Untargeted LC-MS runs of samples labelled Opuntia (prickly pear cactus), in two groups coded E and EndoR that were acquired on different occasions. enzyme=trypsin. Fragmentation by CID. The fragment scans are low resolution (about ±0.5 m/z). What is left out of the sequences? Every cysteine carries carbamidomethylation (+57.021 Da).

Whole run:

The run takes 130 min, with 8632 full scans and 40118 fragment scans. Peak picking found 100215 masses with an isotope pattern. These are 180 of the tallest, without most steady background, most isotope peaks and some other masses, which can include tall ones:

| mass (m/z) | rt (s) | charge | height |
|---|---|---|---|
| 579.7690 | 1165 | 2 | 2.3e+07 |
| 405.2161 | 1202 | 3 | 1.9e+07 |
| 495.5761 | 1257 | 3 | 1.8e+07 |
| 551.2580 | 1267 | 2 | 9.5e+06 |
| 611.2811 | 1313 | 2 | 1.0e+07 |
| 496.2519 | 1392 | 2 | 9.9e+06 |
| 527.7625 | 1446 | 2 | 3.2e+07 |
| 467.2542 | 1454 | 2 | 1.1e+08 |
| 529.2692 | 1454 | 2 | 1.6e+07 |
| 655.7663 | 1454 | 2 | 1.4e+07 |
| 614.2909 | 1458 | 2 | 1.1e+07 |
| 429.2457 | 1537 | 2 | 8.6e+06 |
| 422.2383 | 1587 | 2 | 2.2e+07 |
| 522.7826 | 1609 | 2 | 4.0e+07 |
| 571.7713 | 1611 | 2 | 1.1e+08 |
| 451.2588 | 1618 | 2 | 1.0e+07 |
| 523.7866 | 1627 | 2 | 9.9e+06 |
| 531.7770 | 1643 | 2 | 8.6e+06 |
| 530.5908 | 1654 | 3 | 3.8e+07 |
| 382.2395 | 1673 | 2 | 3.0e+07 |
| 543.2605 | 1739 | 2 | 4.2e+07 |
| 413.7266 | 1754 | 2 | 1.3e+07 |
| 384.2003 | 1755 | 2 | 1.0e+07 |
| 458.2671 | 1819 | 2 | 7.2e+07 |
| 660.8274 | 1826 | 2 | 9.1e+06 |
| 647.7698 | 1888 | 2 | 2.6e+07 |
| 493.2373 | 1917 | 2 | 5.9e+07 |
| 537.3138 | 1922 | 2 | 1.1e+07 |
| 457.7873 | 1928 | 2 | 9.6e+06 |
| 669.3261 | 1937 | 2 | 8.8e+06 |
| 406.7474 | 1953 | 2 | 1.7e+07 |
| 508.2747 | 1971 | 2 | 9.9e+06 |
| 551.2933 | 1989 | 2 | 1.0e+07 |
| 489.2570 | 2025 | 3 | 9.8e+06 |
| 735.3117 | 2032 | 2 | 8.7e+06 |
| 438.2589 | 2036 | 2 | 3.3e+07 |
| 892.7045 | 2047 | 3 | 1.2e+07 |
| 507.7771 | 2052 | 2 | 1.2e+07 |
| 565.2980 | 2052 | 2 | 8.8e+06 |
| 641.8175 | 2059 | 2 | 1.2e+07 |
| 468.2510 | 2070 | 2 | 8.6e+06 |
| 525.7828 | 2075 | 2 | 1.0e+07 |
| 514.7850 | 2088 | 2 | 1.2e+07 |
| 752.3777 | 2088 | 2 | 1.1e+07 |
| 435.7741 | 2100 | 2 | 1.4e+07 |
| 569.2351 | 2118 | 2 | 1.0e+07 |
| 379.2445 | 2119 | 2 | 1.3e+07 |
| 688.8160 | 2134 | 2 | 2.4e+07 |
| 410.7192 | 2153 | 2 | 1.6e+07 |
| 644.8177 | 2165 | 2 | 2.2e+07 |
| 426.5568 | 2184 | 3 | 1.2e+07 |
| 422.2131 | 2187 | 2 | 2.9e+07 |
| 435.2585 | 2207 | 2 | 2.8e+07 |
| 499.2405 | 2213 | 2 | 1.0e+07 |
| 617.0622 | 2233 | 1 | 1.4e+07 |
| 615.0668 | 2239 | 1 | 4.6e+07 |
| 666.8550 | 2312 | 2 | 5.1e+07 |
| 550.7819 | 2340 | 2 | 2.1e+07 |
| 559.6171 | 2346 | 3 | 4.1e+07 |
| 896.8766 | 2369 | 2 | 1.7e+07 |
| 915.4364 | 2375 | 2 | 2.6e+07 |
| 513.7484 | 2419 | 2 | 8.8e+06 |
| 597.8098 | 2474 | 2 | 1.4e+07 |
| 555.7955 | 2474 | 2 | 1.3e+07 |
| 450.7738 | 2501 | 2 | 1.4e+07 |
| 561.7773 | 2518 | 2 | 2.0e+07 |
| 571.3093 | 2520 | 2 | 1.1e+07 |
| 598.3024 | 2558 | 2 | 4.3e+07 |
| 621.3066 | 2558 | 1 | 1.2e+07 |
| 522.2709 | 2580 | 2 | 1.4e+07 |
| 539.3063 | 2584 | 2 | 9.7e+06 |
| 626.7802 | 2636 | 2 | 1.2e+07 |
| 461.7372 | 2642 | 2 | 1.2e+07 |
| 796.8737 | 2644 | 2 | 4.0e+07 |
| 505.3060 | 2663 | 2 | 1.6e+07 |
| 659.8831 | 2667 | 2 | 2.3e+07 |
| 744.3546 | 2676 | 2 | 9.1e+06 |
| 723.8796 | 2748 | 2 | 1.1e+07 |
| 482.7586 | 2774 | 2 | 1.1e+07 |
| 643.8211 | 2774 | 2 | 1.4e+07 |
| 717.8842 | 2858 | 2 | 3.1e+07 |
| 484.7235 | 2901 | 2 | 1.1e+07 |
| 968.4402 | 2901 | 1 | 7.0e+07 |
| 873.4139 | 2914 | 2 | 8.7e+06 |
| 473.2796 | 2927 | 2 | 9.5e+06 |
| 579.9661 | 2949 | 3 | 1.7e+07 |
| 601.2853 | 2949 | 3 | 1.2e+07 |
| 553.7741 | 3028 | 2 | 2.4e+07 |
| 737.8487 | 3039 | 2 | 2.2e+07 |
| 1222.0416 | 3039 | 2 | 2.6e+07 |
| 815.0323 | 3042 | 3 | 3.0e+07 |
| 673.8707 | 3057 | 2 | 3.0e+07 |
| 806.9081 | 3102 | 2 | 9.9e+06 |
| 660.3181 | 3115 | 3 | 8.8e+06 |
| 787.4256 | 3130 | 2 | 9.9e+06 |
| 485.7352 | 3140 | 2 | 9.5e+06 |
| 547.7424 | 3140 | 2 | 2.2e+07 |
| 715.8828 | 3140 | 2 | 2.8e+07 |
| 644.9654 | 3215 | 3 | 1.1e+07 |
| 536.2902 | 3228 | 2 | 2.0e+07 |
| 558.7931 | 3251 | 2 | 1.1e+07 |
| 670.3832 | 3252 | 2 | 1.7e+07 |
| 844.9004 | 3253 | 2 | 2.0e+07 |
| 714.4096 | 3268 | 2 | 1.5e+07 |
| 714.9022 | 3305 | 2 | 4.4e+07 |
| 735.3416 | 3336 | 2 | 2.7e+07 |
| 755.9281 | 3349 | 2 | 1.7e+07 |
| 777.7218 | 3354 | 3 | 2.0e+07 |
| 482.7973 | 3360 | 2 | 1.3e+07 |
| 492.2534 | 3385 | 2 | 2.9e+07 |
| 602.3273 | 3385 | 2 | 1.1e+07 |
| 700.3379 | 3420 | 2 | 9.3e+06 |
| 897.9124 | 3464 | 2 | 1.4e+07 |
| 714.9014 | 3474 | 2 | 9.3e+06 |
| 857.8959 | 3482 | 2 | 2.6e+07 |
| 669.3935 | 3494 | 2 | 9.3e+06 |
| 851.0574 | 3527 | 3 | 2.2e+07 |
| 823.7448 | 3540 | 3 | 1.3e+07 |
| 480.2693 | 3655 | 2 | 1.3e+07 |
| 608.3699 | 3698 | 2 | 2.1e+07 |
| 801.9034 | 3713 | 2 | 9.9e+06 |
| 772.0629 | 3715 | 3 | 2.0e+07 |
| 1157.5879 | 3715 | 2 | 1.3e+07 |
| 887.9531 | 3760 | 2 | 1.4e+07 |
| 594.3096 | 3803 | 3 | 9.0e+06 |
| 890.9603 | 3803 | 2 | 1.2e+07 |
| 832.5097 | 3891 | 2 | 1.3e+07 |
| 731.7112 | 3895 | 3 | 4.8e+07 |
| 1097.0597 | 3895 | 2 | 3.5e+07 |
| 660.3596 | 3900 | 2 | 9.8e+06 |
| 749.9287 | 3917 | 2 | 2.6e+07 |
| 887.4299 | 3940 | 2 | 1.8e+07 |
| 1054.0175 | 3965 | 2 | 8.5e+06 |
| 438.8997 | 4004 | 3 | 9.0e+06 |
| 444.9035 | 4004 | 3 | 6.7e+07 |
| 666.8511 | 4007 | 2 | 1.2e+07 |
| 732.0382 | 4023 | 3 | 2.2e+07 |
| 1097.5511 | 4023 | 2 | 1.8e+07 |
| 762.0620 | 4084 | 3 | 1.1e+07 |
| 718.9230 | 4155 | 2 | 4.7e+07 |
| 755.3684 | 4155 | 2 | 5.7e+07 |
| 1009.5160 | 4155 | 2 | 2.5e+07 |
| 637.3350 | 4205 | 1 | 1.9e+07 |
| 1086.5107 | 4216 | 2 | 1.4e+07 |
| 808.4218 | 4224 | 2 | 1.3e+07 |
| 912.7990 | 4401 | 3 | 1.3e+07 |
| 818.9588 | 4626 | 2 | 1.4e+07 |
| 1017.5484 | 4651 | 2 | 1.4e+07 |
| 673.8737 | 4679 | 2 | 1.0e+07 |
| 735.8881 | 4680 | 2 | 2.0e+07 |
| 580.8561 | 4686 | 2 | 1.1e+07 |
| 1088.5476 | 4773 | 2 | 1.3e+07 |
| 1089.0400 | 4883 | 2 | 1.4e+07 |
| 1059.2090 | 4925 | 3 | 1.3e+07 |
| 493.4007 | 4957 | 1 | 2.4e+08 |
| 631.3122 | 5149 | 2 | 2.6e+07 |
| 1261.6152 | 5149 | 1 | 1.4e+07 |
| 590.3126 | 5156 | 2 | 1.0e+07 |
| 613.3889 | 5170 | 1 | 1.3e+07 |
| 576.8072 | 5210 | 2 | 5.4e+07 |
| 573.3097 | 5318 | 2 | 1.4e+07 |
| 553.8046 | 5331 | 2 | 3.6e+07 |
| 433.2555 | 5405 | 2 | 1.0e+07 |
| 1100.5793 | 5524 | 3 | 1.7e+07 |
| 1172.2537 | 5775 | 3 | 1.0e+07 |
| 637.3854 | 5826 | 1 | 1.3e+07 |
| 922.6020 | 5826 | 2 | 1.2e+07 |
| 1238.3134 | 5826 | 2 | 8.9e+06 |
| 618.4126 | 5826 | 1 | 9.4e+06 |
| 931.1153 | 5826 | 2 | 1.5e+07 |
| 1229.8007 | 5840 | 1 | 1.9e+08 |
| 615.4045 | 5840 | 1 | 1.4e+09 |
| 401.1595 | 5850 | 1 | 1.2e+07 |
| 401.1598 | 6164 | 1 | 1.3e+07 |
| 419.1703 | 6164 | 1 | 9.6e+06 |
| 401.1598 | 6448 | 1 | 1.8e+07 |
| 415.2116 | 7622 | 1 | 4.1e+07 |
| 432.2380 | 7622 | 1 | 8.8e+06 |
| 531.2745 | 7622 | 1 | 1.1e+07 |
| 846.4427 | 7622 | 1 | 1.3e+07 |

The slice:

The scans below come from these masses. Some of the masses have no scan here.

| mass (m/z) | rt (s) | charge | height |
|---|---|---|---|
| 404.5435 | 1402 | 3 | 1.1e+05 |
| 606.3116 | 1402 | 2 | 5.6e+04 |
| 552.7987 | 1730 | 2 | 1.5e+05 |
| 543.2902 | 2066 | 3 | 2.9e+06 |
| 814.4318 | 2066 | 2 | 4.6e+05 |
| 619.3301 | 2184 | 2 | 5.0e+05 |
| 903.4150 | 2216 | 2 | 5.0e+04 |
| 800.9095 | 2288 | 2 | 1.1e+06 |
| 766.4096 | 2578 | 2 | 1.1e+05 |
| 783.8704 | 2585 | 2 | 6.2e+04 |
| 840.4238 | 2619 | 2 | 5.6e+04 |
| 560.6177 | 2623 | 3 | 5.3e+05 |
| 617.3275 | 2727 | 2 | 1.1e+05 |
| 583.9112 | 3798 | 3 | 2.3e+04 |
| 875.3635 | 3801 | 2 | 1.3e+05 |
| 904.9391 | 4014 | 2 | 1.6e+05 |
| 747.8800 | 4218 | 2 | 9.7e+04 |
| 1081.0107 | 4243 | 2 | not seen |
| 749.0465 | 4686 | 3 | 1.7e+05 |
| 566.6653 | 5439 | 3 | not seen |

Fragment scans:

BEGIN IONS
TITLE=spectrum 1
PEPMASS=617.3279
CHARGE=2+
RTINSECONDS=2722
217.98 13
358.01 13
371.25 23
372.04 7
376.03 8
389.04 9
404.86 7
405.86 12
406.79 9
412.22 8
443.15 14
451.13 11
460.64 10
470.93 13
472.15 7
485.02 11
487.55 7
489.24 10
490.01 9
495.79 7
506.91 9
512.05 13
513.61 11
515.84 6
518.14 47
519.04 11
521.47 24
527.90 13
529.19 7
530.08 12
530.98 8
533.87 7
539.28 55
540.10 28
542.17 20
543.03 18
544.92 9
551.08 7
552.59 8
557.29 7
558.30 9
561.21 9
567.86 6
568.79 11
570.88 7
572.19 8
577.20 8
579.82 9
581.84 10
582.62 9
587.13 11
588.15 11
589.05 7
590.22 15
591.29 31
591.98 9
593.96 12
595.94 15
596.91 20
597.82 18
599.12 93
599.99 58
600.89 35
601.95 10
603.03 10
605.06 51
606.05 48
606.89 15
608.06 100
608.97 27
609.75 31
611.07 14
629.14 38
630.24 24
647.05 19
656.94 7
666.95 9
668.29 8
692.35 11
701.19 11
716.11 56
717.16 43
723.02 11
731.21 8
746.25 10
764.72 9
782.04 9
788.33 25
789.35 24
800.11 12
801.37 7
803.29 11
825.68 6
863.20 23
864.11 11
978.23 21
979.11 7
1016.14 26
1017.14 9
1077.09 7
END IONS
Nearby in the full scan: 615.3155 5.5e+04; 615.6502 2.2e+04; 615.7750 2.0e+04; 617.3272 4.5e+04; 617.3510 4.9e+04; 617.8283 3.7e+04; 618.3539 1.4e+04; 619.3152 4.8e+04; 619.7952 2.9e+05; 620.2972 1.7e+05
Proposed peptide: GVVDFSSPNIAK (prob. 99%)
Peak identities: 217.98 [y2], 518.14 [b5], 519.04 [b5 isotope], 539.28 [y10^2], 542.17 [y5], 587.13 [b6-H2O], 605.06 [b6], 608.06 [precursor-H2O^2], 629.14 [y6], 716.11 [y7], 863.20 [y8], 864.11 [y8 isotope], 978.23 [y9], 979.11 [y9 isotope]

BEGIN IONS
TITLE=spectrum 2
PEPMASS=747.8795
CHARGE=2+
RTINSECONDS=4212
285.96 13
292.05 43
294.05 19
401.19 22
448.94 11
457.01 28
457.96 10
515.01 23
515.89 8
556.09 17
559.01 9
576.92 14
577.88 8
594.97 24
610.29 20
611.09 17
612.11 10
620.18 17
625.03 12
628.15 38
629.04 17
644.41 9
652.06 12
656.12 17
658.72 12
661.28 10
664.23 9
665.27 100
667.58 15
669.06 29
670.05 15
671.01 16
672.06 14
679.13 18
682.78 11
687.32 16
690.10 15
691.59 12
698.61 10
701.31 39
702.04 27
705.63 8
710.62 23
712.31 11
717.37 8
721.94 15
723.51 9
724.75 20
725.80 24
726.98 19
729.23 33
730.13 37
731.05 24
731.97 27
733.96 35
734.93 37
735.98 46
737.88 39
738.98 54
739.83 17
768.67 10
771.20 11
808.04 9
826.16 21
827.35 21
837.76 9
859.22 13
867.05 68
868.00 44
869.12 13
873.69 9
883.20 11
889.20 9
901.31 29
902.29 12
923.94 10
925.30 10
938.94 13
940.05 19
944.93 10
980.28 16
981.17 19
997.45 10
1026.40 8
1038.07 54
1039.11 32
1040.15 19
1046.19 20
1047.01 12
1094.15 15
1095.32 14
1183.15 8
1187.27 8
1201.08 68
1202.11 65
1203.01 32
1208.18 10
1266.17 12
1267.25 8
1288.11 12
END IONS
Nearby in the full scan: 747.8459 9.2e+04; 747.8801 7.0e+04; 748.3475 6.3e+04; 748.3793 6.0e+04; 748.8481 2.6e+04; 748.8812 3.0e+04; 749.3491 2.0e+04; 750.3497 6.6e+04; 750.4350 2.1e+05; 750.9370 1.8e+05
Proposed peptide: STVINLPTPTYTMG (prob. 90%)
Peak identities: 401.19 [b4], 515.01 [b5], 515.89 [b5 isotope], 610.29 [b6-H2O], 628.15 [b6], 629.04 [b6 isotope], 669.06 [y6], 670.05 [y6 isotope], 738.98 [precursor-H2O^2], 826.16 [b8], 867.05 [y8], 868.00 [y8 isotope], 980.28 [y9], 1094.15 [y10]

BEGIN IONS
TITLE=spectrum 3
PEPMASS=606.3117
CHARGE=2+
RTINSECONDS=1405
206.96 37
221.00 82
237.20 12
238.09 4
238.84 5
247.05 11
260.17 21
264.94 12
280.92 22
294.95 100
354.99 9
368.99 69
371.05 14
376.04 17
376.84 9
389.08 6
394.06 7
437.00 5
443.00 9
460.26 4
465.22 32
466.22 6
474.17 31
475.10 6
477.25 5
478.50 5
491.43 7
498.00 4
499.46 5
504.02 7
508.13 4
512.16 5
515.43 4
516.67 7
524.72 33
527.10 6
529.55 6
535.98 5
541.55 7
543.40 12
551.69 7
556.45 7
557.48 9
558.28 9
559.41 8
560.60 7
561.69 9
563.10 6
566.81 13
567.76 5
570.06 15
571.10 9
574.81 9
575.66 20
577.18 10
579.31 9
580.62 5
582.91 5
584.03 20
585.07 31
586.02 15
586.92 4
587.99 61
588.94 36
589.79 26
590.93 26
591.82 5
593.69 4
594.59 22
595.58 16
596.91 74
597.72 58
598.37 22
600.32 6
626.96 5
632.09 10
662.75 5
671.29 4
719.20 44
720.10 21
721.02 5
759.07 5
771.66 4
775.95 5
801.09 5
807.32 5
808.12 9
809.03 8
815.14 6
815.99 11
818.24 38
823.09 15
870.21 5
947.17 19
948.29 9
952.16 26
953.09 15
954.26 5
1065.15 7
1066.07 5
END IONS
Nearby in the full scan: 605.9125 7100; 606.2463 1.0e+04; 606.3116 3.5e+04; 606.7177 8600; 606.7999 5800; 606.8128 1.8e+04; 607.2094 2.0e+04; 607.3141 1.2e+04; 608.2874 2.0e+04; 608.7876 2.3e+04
Proposed peptide: YTEVSKDELK (prob. 99%)
Peak identities: 247.05 [b2-H2O], 260.17 [y2], 264.94 [b2], 371.05 [y3-H2O], 376.04 [b3-H2O], 389.08 [y3], 394.06 [b3], 474.17 [y8^2], 504.02 [y4], 524.72 [y9^2], 596.91 [precursor-H2O^2], 632.09 [y5], 719.20 [y6], 720.10 [y6 isotope], 818.24 [y7], 823.09 [b7], 947.17 [y8], 948.29 [y8 isotope], 952.16 [b8], 953.09 [b8 isotope]

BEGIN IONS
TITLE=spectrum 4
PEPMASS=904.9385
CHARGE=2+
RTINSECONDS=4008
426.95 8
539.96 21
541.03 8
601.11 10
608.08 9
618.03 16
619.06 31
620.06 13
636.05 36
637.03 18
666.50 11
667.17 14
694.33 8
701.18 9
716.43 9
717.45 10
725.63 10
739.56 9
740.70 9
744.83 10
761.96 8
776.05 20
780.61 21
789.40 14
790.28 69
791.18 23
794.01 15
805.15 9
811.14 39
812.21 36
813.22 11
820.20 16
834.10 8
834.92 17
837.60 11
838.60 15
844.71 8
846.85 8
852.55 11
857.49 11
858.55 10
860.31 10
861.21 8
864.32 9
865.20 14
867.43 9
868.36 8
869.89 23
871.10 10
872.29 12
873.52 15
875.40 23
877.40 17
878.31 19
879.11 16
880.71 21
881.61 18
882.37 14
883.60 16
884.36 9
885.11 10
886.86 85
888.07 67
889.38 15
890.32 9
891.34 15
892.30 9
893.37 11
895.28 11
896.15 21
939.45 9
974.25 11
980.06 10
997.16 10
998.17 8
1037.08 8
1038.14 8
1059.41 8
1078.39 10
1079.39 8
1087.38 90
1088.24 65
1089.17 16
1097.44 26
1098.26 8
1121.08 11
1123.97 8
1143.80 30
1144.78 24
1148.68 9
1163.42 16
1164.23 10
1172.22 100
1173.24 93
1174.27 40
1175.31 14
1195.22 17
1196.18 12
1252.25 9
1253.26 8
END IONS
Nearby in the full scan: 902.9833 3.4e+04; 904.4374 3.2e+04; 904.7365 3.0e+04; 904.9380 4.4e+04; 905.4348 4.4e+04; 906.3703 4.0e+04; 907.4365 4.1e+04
Proposed peptide: none found

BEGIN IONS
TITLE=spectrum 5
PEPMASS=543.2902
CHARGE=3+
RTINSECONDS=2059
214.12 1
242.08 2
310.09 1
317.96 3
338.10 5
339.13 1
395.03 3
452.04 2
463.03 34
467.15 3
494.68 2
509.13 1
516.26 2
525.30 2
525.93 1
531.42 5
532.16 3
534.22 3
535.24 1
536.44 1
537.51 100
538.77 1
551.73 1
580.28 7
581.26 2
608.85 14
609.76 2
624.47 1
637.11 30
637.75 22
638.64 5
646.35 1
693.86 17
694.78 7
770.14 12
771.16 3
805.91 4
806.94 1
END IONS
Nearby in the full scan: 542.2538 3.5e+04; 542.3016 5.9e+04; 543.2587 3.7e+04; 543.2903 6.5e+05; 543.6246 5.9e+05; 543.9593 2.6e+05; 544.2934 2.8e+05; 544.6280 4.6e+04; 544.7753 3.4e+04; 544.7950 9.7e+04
Proposed peptide: QLLGGGANVVNHGYTK (prob. 99%)
Peak identities: 463.03 [y14^3], 537.51 [precursor-H2O^3], 608.85 [y12^2], 637.11 [y13^2], 693.86 [y14^2]

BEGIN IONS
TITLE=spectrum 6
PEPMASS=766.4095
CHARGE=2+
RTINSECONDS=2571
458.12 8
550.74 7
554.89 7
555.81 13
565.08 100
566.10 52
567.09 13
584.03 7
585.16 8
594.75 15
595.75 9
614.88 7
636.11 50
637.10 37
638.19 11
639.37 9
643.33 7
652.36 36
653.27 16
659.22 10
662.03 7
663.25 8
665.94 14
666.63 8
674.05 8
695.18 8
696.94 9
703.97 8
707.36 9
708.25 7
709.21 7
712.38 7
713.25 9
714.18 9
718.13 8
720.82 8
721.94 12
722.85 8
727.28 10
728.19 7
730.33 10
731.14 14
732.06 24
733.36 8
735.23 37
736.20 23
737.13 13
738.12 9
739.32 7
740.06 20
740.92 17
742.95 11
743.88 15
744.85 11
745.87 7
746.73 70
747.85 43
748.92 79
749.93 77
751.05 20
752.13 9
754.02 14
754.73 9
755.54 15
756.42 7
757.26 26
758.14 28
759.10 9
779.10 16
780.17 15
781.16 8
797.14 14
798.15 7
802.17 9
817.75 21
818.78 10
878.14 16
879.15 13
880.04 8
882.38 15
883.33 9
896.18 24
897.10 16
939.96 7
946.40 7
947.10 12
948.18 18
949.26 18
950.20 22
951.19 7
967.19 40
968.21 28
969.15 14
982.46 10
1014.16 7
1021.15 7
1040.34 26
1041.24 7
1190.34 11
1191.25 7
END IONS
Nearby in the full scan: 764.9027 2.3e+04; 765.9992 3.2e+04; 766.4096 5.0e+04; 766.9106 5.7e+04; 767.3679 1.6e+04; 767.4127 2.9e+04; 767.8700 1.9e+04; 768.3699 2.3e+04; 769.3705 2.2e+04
Proposed peptide: EVLGGGANVVAPGYTK (prob. 60%)
Peak identities: 565.08 [y5], 584.03 [b7], 636.11 [y6], 652.36 [y14^2], 718.13 [y7-NH3], 735.23 [y7], 736.20 [y7 isotope], 757.26 [precursor-H2O^2], 779.10 [b9-H2O], 797.14 [b9], 798.15 [b9 isotope], 896.18 [b10], 897.10 [b10 isotope], 948.18 [y9], 949.26 [b11-H2O], 950.20 [b11-NH3], 951.19 [b11-NH3 isotope], 967.19 [b11], 968.21 [b11 isotope], 1190.34 [y13], 1191.25 [y13 isotope]

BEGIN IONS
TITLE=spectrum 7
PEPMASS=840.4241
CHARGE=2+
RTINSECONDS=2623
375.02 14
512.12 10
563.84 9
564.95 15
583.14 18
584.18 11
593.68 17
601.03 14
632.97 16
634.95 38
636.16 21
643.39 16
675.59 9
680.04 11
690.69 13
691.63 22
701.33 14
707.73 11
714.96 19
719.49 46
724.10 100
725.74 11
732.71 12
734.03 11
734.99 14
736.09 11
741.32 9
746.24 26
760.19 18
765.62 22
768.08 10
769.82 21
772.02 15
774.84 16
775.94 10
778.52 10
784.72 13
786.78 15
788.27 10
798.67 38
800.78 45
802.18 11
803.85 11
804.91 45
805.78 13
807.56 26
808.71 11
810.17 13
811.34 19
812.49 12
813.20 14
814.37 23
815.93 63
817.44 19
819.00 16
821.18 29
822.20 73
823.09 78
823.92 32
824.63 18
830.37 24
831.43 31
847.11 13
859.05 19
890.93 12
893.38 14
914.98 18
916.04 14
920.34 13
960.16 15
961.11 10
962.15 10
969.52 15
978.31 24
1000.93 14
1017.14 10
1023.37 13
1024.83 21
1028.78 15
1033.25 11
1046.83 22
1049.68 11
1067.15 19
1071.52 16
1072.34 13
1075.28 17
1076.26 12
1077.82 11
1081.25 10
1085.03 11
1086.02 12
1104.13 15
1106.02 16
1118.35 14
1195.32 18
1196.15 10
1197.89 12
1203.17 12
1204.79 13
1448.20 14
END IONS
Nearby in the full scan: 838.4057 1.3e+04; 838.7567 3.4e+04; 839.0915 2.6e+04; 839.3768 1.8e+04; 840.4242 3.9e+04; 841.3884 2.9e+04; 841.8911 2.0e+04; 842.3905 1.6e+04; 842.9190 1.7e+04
Proposed peptide: IEAYQDTLYAHSLR (prob. 90%)
Peak identities: 512.12 [y4], 583.14 [y5], 719.49 [y12^2], 746.24 [y6], 831.43 [precursor-H2O^2]

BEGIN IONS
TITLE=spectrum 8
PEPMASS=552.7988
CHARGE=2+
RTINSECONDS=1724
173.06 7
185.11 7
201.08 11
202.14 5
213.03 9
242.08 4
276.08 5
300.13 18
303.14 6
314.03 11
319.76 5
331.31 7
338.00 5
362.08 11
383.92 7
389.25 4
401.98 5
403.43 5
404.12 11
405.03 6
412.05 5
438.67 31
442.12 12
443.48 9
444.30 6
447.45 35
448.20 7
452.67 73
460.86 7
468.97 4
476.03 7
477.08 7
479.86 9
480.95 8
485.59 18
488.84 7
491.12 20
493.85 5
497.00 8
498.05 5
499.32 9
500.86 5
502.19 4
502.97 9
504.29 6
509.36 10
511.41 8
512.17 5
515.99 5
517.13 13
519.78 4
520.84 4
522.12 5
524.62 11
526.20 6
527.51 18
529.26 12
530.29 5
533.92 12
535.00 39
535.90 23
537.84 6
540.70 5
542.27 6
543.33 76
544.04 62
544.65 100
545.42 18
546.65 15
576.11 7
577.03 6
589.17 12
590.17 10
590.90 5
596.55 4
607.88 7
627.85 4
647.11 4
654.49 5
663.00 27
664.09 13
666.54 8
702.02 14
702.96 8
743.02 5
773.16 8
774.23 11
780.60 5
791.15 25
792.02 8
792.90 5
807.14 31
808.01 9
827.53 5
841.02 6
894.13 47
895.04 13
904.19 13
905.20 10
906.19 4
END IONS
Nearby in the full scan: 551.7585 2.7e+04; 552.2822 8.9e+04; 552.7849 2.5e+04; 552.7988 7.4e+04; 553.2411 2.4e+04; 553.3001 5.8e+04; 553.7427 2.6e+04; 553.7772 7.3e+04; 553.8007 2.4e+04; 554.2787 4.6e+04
Proposed peptide: SLLQSDVQSK (prob. 90%)
Peak identities: 173.06 [a2], 201.08 [b2], 314.03 [b3], 362.08 [y3], 442.12 [b4], 452.67 [y8^2], 509.36 [y9^2], 529.26 [b5], 530.29 [b5 isotope], 543.33 [precursor-H2O^2], 544.65 [precursor-NH3^2], 576.11 [y5], 663.00 [y6], 664.09 [y6 isotope], 773.16 [y7-H2O], 774.23 [y7-NH3], 791.15 [y7], 792.02 [y7 isotope], 904.19 [y8]

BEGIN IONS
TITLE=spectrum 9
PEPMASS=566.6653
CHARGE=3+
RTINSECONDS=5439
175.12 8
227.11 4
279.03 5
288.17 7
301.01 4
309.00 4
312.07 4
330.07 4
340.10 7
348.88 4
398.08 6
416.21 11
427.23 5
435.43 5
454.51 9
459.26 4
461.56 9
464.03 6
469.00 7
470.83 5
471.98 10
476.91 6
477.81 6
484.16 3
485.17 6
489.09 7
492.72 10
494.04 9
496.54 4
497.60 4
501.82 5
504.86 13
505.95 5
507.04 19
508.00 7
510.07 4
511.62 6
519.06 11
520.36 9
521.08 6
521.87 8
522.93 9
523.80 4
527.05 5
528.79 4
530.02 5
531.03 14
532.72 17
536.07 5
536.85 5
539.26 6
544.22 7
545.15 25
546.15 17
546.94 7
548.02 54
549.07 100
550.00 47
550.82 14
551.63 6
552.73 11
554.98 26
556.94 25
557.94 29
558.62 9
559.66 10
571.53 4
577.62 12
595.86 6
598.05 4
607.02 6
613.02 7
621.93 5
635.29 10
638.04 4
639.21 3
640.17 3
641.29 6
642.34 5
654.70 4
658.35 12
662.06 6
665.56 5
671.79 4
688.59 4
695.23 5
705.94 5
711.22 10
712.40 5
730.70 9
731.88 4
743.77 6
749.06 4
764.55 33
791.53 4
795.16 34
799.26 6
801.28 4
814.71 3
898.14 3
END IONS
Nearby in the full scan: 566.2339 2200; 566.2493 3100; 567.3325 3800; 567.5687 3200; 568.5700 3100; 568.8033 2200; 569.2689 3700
Proposed peptide: AVNSLLLSELLEQLR (prob. 85%)
Peak identities: 175.12 [y1], 288.17 [y2], 416.21 [y3], 494.04 [y8^2], 545.15 [y4], 577.62 [b11^2], 658.35 [y5], 711.22 [b7], 712.40 [b7 isotope], 764.55 [y13^2]

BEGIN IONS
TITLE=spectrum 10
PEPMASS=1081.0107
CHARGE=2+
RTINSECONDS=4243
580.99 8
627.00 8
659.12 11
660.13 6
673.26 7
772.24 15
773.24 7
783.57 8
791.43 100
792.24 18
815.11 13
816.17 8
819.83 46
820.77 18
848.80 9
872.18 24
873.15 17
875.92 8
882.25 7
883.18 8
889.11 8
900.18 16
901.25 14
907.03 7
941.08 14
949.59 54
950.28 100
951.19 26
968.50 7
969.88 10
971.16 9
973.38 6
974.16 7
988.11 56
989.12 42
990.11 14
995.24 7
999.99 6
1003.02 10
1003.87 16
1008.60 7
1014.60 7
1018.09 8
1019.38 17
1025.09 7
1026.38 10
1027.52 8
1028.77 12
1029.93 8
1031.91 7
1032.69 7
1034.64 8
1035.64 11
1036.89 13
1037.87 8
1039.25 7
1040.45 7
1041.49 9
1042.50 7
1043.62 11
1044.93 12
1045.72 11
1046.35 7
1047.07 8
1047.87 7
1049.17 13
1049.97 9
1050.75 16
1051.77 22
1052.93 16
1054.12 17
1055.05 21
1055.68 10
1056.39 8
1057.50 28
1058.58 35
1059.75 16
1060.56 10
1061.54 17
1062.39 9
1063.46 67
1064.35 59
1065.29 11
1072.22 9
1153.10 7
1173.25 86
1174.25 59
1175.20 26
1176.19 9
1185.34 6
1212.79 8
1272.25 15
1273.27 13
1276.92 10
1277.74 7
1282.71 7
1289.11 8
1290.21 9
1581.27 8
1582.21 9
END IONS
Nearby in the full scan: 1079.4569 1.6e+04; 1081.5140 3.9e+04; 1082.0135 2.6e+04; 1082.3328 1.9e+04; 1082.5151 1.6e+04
Proposed peptide: FDPYGPPDVPGFGPGPGQFGR (prob. 90%)
Peak identities: 659.12 [b6-H2O], 660.13 [b6-H2O isotope], 791.43 [y16^2], 815.11 [y8], 816.17 [y8 isotope], 819.83 [y17^2], 872.18 [y9], 873.15 [y9 isotope], 889.11 [b8], 950.28 [y19^2], 988.11 [b9], 989.12 [b9 isotope], 1019.38 [y10], 1173.25 [y12], 1174.25 [y12 isotope], 1272.25 [y13], 1273.27 [y13 isotope]

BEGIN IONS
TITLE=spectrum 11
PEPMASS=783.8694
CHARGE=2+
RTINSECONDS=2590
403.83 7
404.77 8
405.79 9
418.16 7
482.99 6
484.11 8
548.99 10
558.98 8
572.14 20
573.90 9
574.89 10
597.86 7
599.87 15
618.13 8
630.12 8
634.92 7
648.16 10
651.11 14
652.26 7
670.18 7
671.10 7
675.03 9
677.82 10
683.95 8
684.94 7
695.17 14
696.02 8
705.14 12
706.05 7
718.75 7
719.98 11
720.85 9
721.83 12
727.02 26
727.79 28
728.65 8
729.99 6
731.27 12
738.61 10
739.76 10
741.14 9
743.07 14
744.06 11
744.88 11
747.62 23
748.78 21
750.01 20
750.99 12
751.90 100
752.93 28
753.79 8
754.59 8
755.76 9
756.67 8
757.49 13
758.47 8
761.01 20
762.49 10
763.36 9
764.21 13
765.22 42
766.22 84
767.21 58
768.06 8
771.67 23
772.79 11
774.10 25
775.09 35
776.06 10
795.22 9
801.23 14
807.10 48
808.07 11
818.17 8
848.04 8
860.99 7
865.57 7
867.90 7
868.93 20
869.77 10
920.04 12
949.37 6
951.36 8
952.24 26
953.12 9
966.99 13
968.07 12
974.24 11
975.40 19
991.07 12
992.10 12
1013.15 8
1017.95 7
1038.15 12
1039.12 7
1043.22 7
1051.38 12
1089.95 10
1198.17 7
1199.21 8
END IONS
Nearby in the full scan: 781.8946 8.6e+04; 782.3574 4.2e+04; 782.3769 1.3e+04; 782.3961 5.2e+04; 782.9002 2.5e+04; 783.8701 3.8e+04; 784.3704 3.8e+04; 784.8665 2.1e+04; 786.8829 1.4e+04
Proposed peptide: LPSACAGDM(ox)VMATVK (prob. 85%)
Peak identities: 418.16 [y4], 775.09 [precursor-H2O^2], 795.22 [y7], 949.37 [y9-H2O]

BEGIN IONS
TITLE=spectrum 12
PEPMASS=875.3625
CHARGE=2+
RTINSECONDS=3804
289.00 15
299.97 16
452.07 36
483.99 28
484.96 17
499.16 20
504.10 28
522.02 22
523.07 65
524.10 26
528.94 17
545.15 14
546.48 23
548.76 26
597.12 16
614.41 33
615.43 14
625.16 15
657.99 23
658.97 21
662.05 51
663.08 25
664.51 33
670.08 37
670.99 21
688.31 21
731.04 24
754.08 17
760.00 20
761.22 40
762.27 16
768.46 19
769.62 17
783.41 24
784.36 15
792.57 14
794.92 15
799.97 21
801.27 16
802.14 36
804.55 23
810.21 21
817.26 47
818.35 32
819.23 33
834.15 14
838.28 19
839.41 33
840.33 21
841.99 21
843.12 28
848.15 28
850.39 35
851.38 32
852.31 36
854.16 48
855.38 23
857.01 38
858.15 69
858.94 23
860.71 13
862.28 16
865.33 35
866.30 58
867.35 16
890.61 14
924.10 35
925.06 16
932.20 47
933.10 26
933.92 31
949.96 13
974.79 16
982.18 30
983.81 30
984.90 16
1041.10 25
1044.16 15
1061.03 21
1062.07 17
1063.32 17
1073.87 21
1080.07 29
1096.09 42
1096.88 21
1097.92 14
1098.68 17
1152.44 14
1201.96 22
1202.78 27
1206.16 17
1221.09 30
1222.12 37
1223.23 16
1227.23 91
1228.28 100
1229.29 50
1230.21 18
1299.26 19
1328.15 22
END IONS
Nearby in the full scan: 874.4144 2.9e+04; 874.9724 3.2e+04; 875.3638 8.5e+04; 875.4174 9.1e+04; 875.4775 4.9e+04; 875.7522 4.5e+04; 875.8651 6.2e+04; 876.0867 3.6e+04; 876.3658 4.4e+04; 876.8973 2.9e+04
Proposed peptide: GQDDLCEDFFAYNR (prob. 99%)
Peak identities: 289.00 [y2], 452.07 [y3], 523.07 [y4], 524.10 [y4 isotope], 528.94 [b5], 670.08 [y5], 817.26 [y6], 866.30 [precursor-H2O^2], 932.20 [y7], 1227.23 [b10]

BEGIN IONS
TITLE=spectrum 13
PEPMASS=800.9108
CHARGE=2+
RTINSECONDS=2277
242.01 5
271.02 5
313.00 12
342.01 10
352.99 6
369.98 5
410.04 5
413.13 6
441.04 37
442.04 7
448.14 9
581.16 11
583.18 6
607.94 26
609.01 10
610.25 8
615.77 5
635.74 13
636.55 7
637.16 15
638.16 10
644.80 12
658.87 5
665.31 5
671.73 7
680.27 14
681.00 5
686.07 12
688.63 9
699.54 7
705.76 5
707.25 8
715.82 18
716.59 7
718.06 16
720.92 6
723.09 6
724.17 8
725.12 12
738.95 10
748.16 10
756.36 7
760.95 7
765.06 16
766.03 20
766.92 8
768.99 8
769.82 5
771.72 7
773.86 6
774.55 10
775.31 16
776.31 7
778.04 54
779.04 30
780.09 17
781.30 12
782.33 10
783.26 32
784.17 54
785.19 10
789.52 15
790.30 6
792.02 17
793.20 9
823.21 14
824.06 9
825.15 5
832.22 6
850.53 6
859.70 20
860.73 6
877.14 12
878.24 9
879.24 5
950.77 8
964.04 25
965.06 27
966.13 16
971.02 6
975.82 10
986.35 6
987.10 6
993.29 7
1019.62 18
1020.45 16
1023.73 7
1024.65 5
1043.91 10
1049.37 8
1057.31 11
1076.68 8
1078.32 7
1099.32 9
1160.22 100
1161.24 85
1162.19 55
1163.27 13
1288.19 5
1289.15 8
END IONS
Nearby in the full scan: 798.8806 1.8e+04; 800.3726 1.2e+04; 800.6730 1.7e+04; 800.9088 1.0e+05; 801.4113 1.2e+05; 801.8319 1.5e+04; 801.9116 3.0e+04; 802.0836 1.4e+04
Proposed peptide: AVAAQPVSVGICGSER (prob. 99%)
Peak identities: 242.01 [b3], 313.00 [b4], 413.13 [a5], 441.04 [b5], 442.04 [b5 isotope], 448.14 [y4], 607.94 [y5], 637.16 [b7], 644.80 [y12^2], 680.27 [y13^2], 715.82 [y14^2], 720.92 [y6], 724.17 [b8], 765.06 [y15^2], 778.04 [y7], 779.04 [y7 isotope], 823.21 [b9], 824.06 [b9 isotope], 877.14 [y8], 878.24 [y8 isotope], 964.04 [y9], 993.29 [b11], 1160.22 [y11], 1161.24 [y11 isotope]

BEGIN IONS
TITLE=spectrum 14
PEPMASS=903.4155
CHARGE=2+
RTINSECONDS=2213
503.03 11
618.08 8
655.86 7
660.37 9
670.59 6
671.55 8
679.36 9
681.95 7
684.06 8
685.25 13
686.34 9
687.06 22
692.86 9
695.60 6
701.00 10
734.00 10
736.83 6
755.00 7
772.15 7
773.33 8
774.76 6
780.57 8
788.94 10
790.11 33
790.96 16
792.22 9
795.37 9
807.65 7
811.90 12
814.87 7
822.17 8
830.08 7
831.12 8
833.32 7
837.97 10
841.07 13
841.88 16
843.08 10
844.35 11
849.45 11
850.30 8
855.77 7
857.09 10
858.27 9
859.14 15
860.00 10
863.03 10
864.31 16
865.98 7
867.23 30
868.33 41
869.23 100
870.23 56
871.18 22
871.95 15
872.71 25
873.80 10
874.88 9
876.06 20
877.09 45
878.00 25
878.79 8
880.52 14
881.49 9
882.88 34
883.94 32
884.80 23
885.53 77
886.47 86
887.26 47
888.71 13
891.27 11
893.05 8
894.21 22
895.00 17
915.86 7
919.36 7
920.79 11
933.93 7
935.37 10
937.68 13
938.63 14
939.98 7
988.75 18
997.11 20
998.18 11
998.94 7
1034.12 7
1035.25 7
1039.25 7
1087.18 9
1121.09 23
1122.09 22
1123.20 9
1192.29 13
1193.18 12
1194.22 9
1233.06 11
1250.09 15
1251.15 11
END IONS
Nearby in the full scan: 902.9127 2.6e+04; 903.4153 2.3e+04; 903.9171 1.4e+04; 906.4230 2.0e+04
Proposed peptide: no peptide assigned

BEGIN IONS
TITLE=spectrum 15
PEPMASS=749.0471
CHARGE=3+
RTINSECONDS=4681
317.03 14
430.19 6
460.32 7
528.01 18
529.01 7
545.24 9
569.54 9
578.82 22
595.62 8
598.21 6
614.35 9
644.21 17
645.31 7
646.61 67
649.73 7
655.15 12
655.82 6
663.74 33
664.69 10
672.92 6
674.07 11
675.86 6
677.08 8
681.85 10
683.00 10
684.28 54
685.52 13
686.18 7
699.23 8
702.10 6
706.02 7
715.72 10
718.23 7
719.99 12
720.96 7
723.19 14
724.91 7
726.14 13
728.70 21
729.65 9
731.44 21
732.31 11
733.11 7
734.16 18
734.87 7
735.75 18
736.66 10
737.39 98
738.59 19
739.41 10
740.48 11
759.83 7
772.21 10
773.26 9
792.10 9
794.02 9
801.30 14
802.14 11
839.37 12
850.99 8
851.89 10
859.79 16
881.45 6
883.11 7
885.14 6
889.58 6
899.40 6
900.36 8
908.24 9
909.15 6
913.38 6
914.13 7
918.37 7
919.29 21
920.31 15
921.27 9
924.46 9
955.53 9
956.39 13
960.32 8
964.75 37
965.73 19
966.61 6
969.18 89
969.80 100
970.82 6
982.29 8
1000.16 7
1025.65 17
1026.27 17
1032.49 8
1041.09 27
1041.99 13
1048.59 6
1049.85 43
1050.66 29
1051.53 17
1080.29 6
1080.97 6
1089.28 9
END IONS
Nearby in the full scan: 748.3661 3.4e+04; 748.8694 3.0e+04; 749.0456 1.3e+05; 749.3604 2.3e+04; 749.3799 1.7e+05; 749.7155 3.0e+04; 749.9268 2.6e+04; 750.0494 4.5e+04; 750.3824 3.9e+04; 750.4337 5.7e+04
Proposed peptide: HQDFPGSNN(deam)GTGLFQTIIGLK (prob. 80%); or HQDFPGSN(deam)NGTGLFQTIIGLK (prob. 5%)
The doubt is over which residue is modified.
Peak identities (best match): 317.03 [y3], 430.19 [y4], 528.01 [b4 or b10^2], 545.24 [y10^2], 578.82 [b11^2], 595.62 [y11^2], 644.21 [y6], 645.31 [y6 isotope], 663.74 [b13^2], 681.85 [y13^2], 737.39 [b14^2], 772.21 [y7], 801.30 [b15^2], 851.89 [b16^2], 883.11 [b8], 908.24 [b17^2], 919.29 [y8], 920.31 [y8 isotope], 964.75 [b18^2], 1032.49 [y9], 1049.85 [b20^2]

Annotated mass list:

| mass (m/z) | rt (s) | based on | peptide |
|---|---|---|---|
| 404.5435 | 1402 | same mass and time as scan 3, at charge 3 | YTEVSKDELK |
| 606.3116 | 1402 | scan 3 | YTEVSKDELK |
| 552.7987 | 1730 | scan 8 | SLLQSDVQSK |
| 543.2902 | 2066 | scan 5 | QLLGGGANVVNHGYTK |
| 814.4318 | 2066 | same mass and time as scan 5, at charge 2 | QLLGGGANVVNHGYTK |
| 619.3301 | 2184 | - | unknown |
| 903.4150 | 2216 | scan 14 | unknown |
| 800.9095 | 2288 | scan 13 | AVAAQPVSVGICGSER |
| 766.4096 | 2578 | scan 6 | EVLGGGANVVAPGYTK (uncertain) |
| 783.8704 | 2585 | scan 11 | LPSACAGDM(ox)VMATVK |
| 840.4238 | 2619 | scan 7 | IEAYQDTLYAHSLR |
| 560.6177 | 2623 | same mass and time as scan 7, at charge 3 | IEAYQDTLYAHSLR |
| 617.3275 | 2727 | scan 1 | GVVDFSSPNIAK |
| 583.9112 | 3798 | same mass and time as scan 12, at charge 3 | GQDDLCEDFFAYNR |
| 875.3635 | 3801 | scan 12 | GQDDLCEDFFAYNR |
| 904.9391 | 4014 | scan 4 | unknown |
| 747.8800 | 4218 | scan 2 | STVINLPTPTYTMG |
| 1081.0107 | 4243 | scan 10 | FDPYGPPDVPGFGPGPGQFGR |
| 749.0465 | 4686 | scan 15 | HQDFPGSNN(deam)GTGLFQTIIGLK (site uncertain) |
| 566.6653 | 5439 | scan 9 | AVNSLLLSELLEQLR |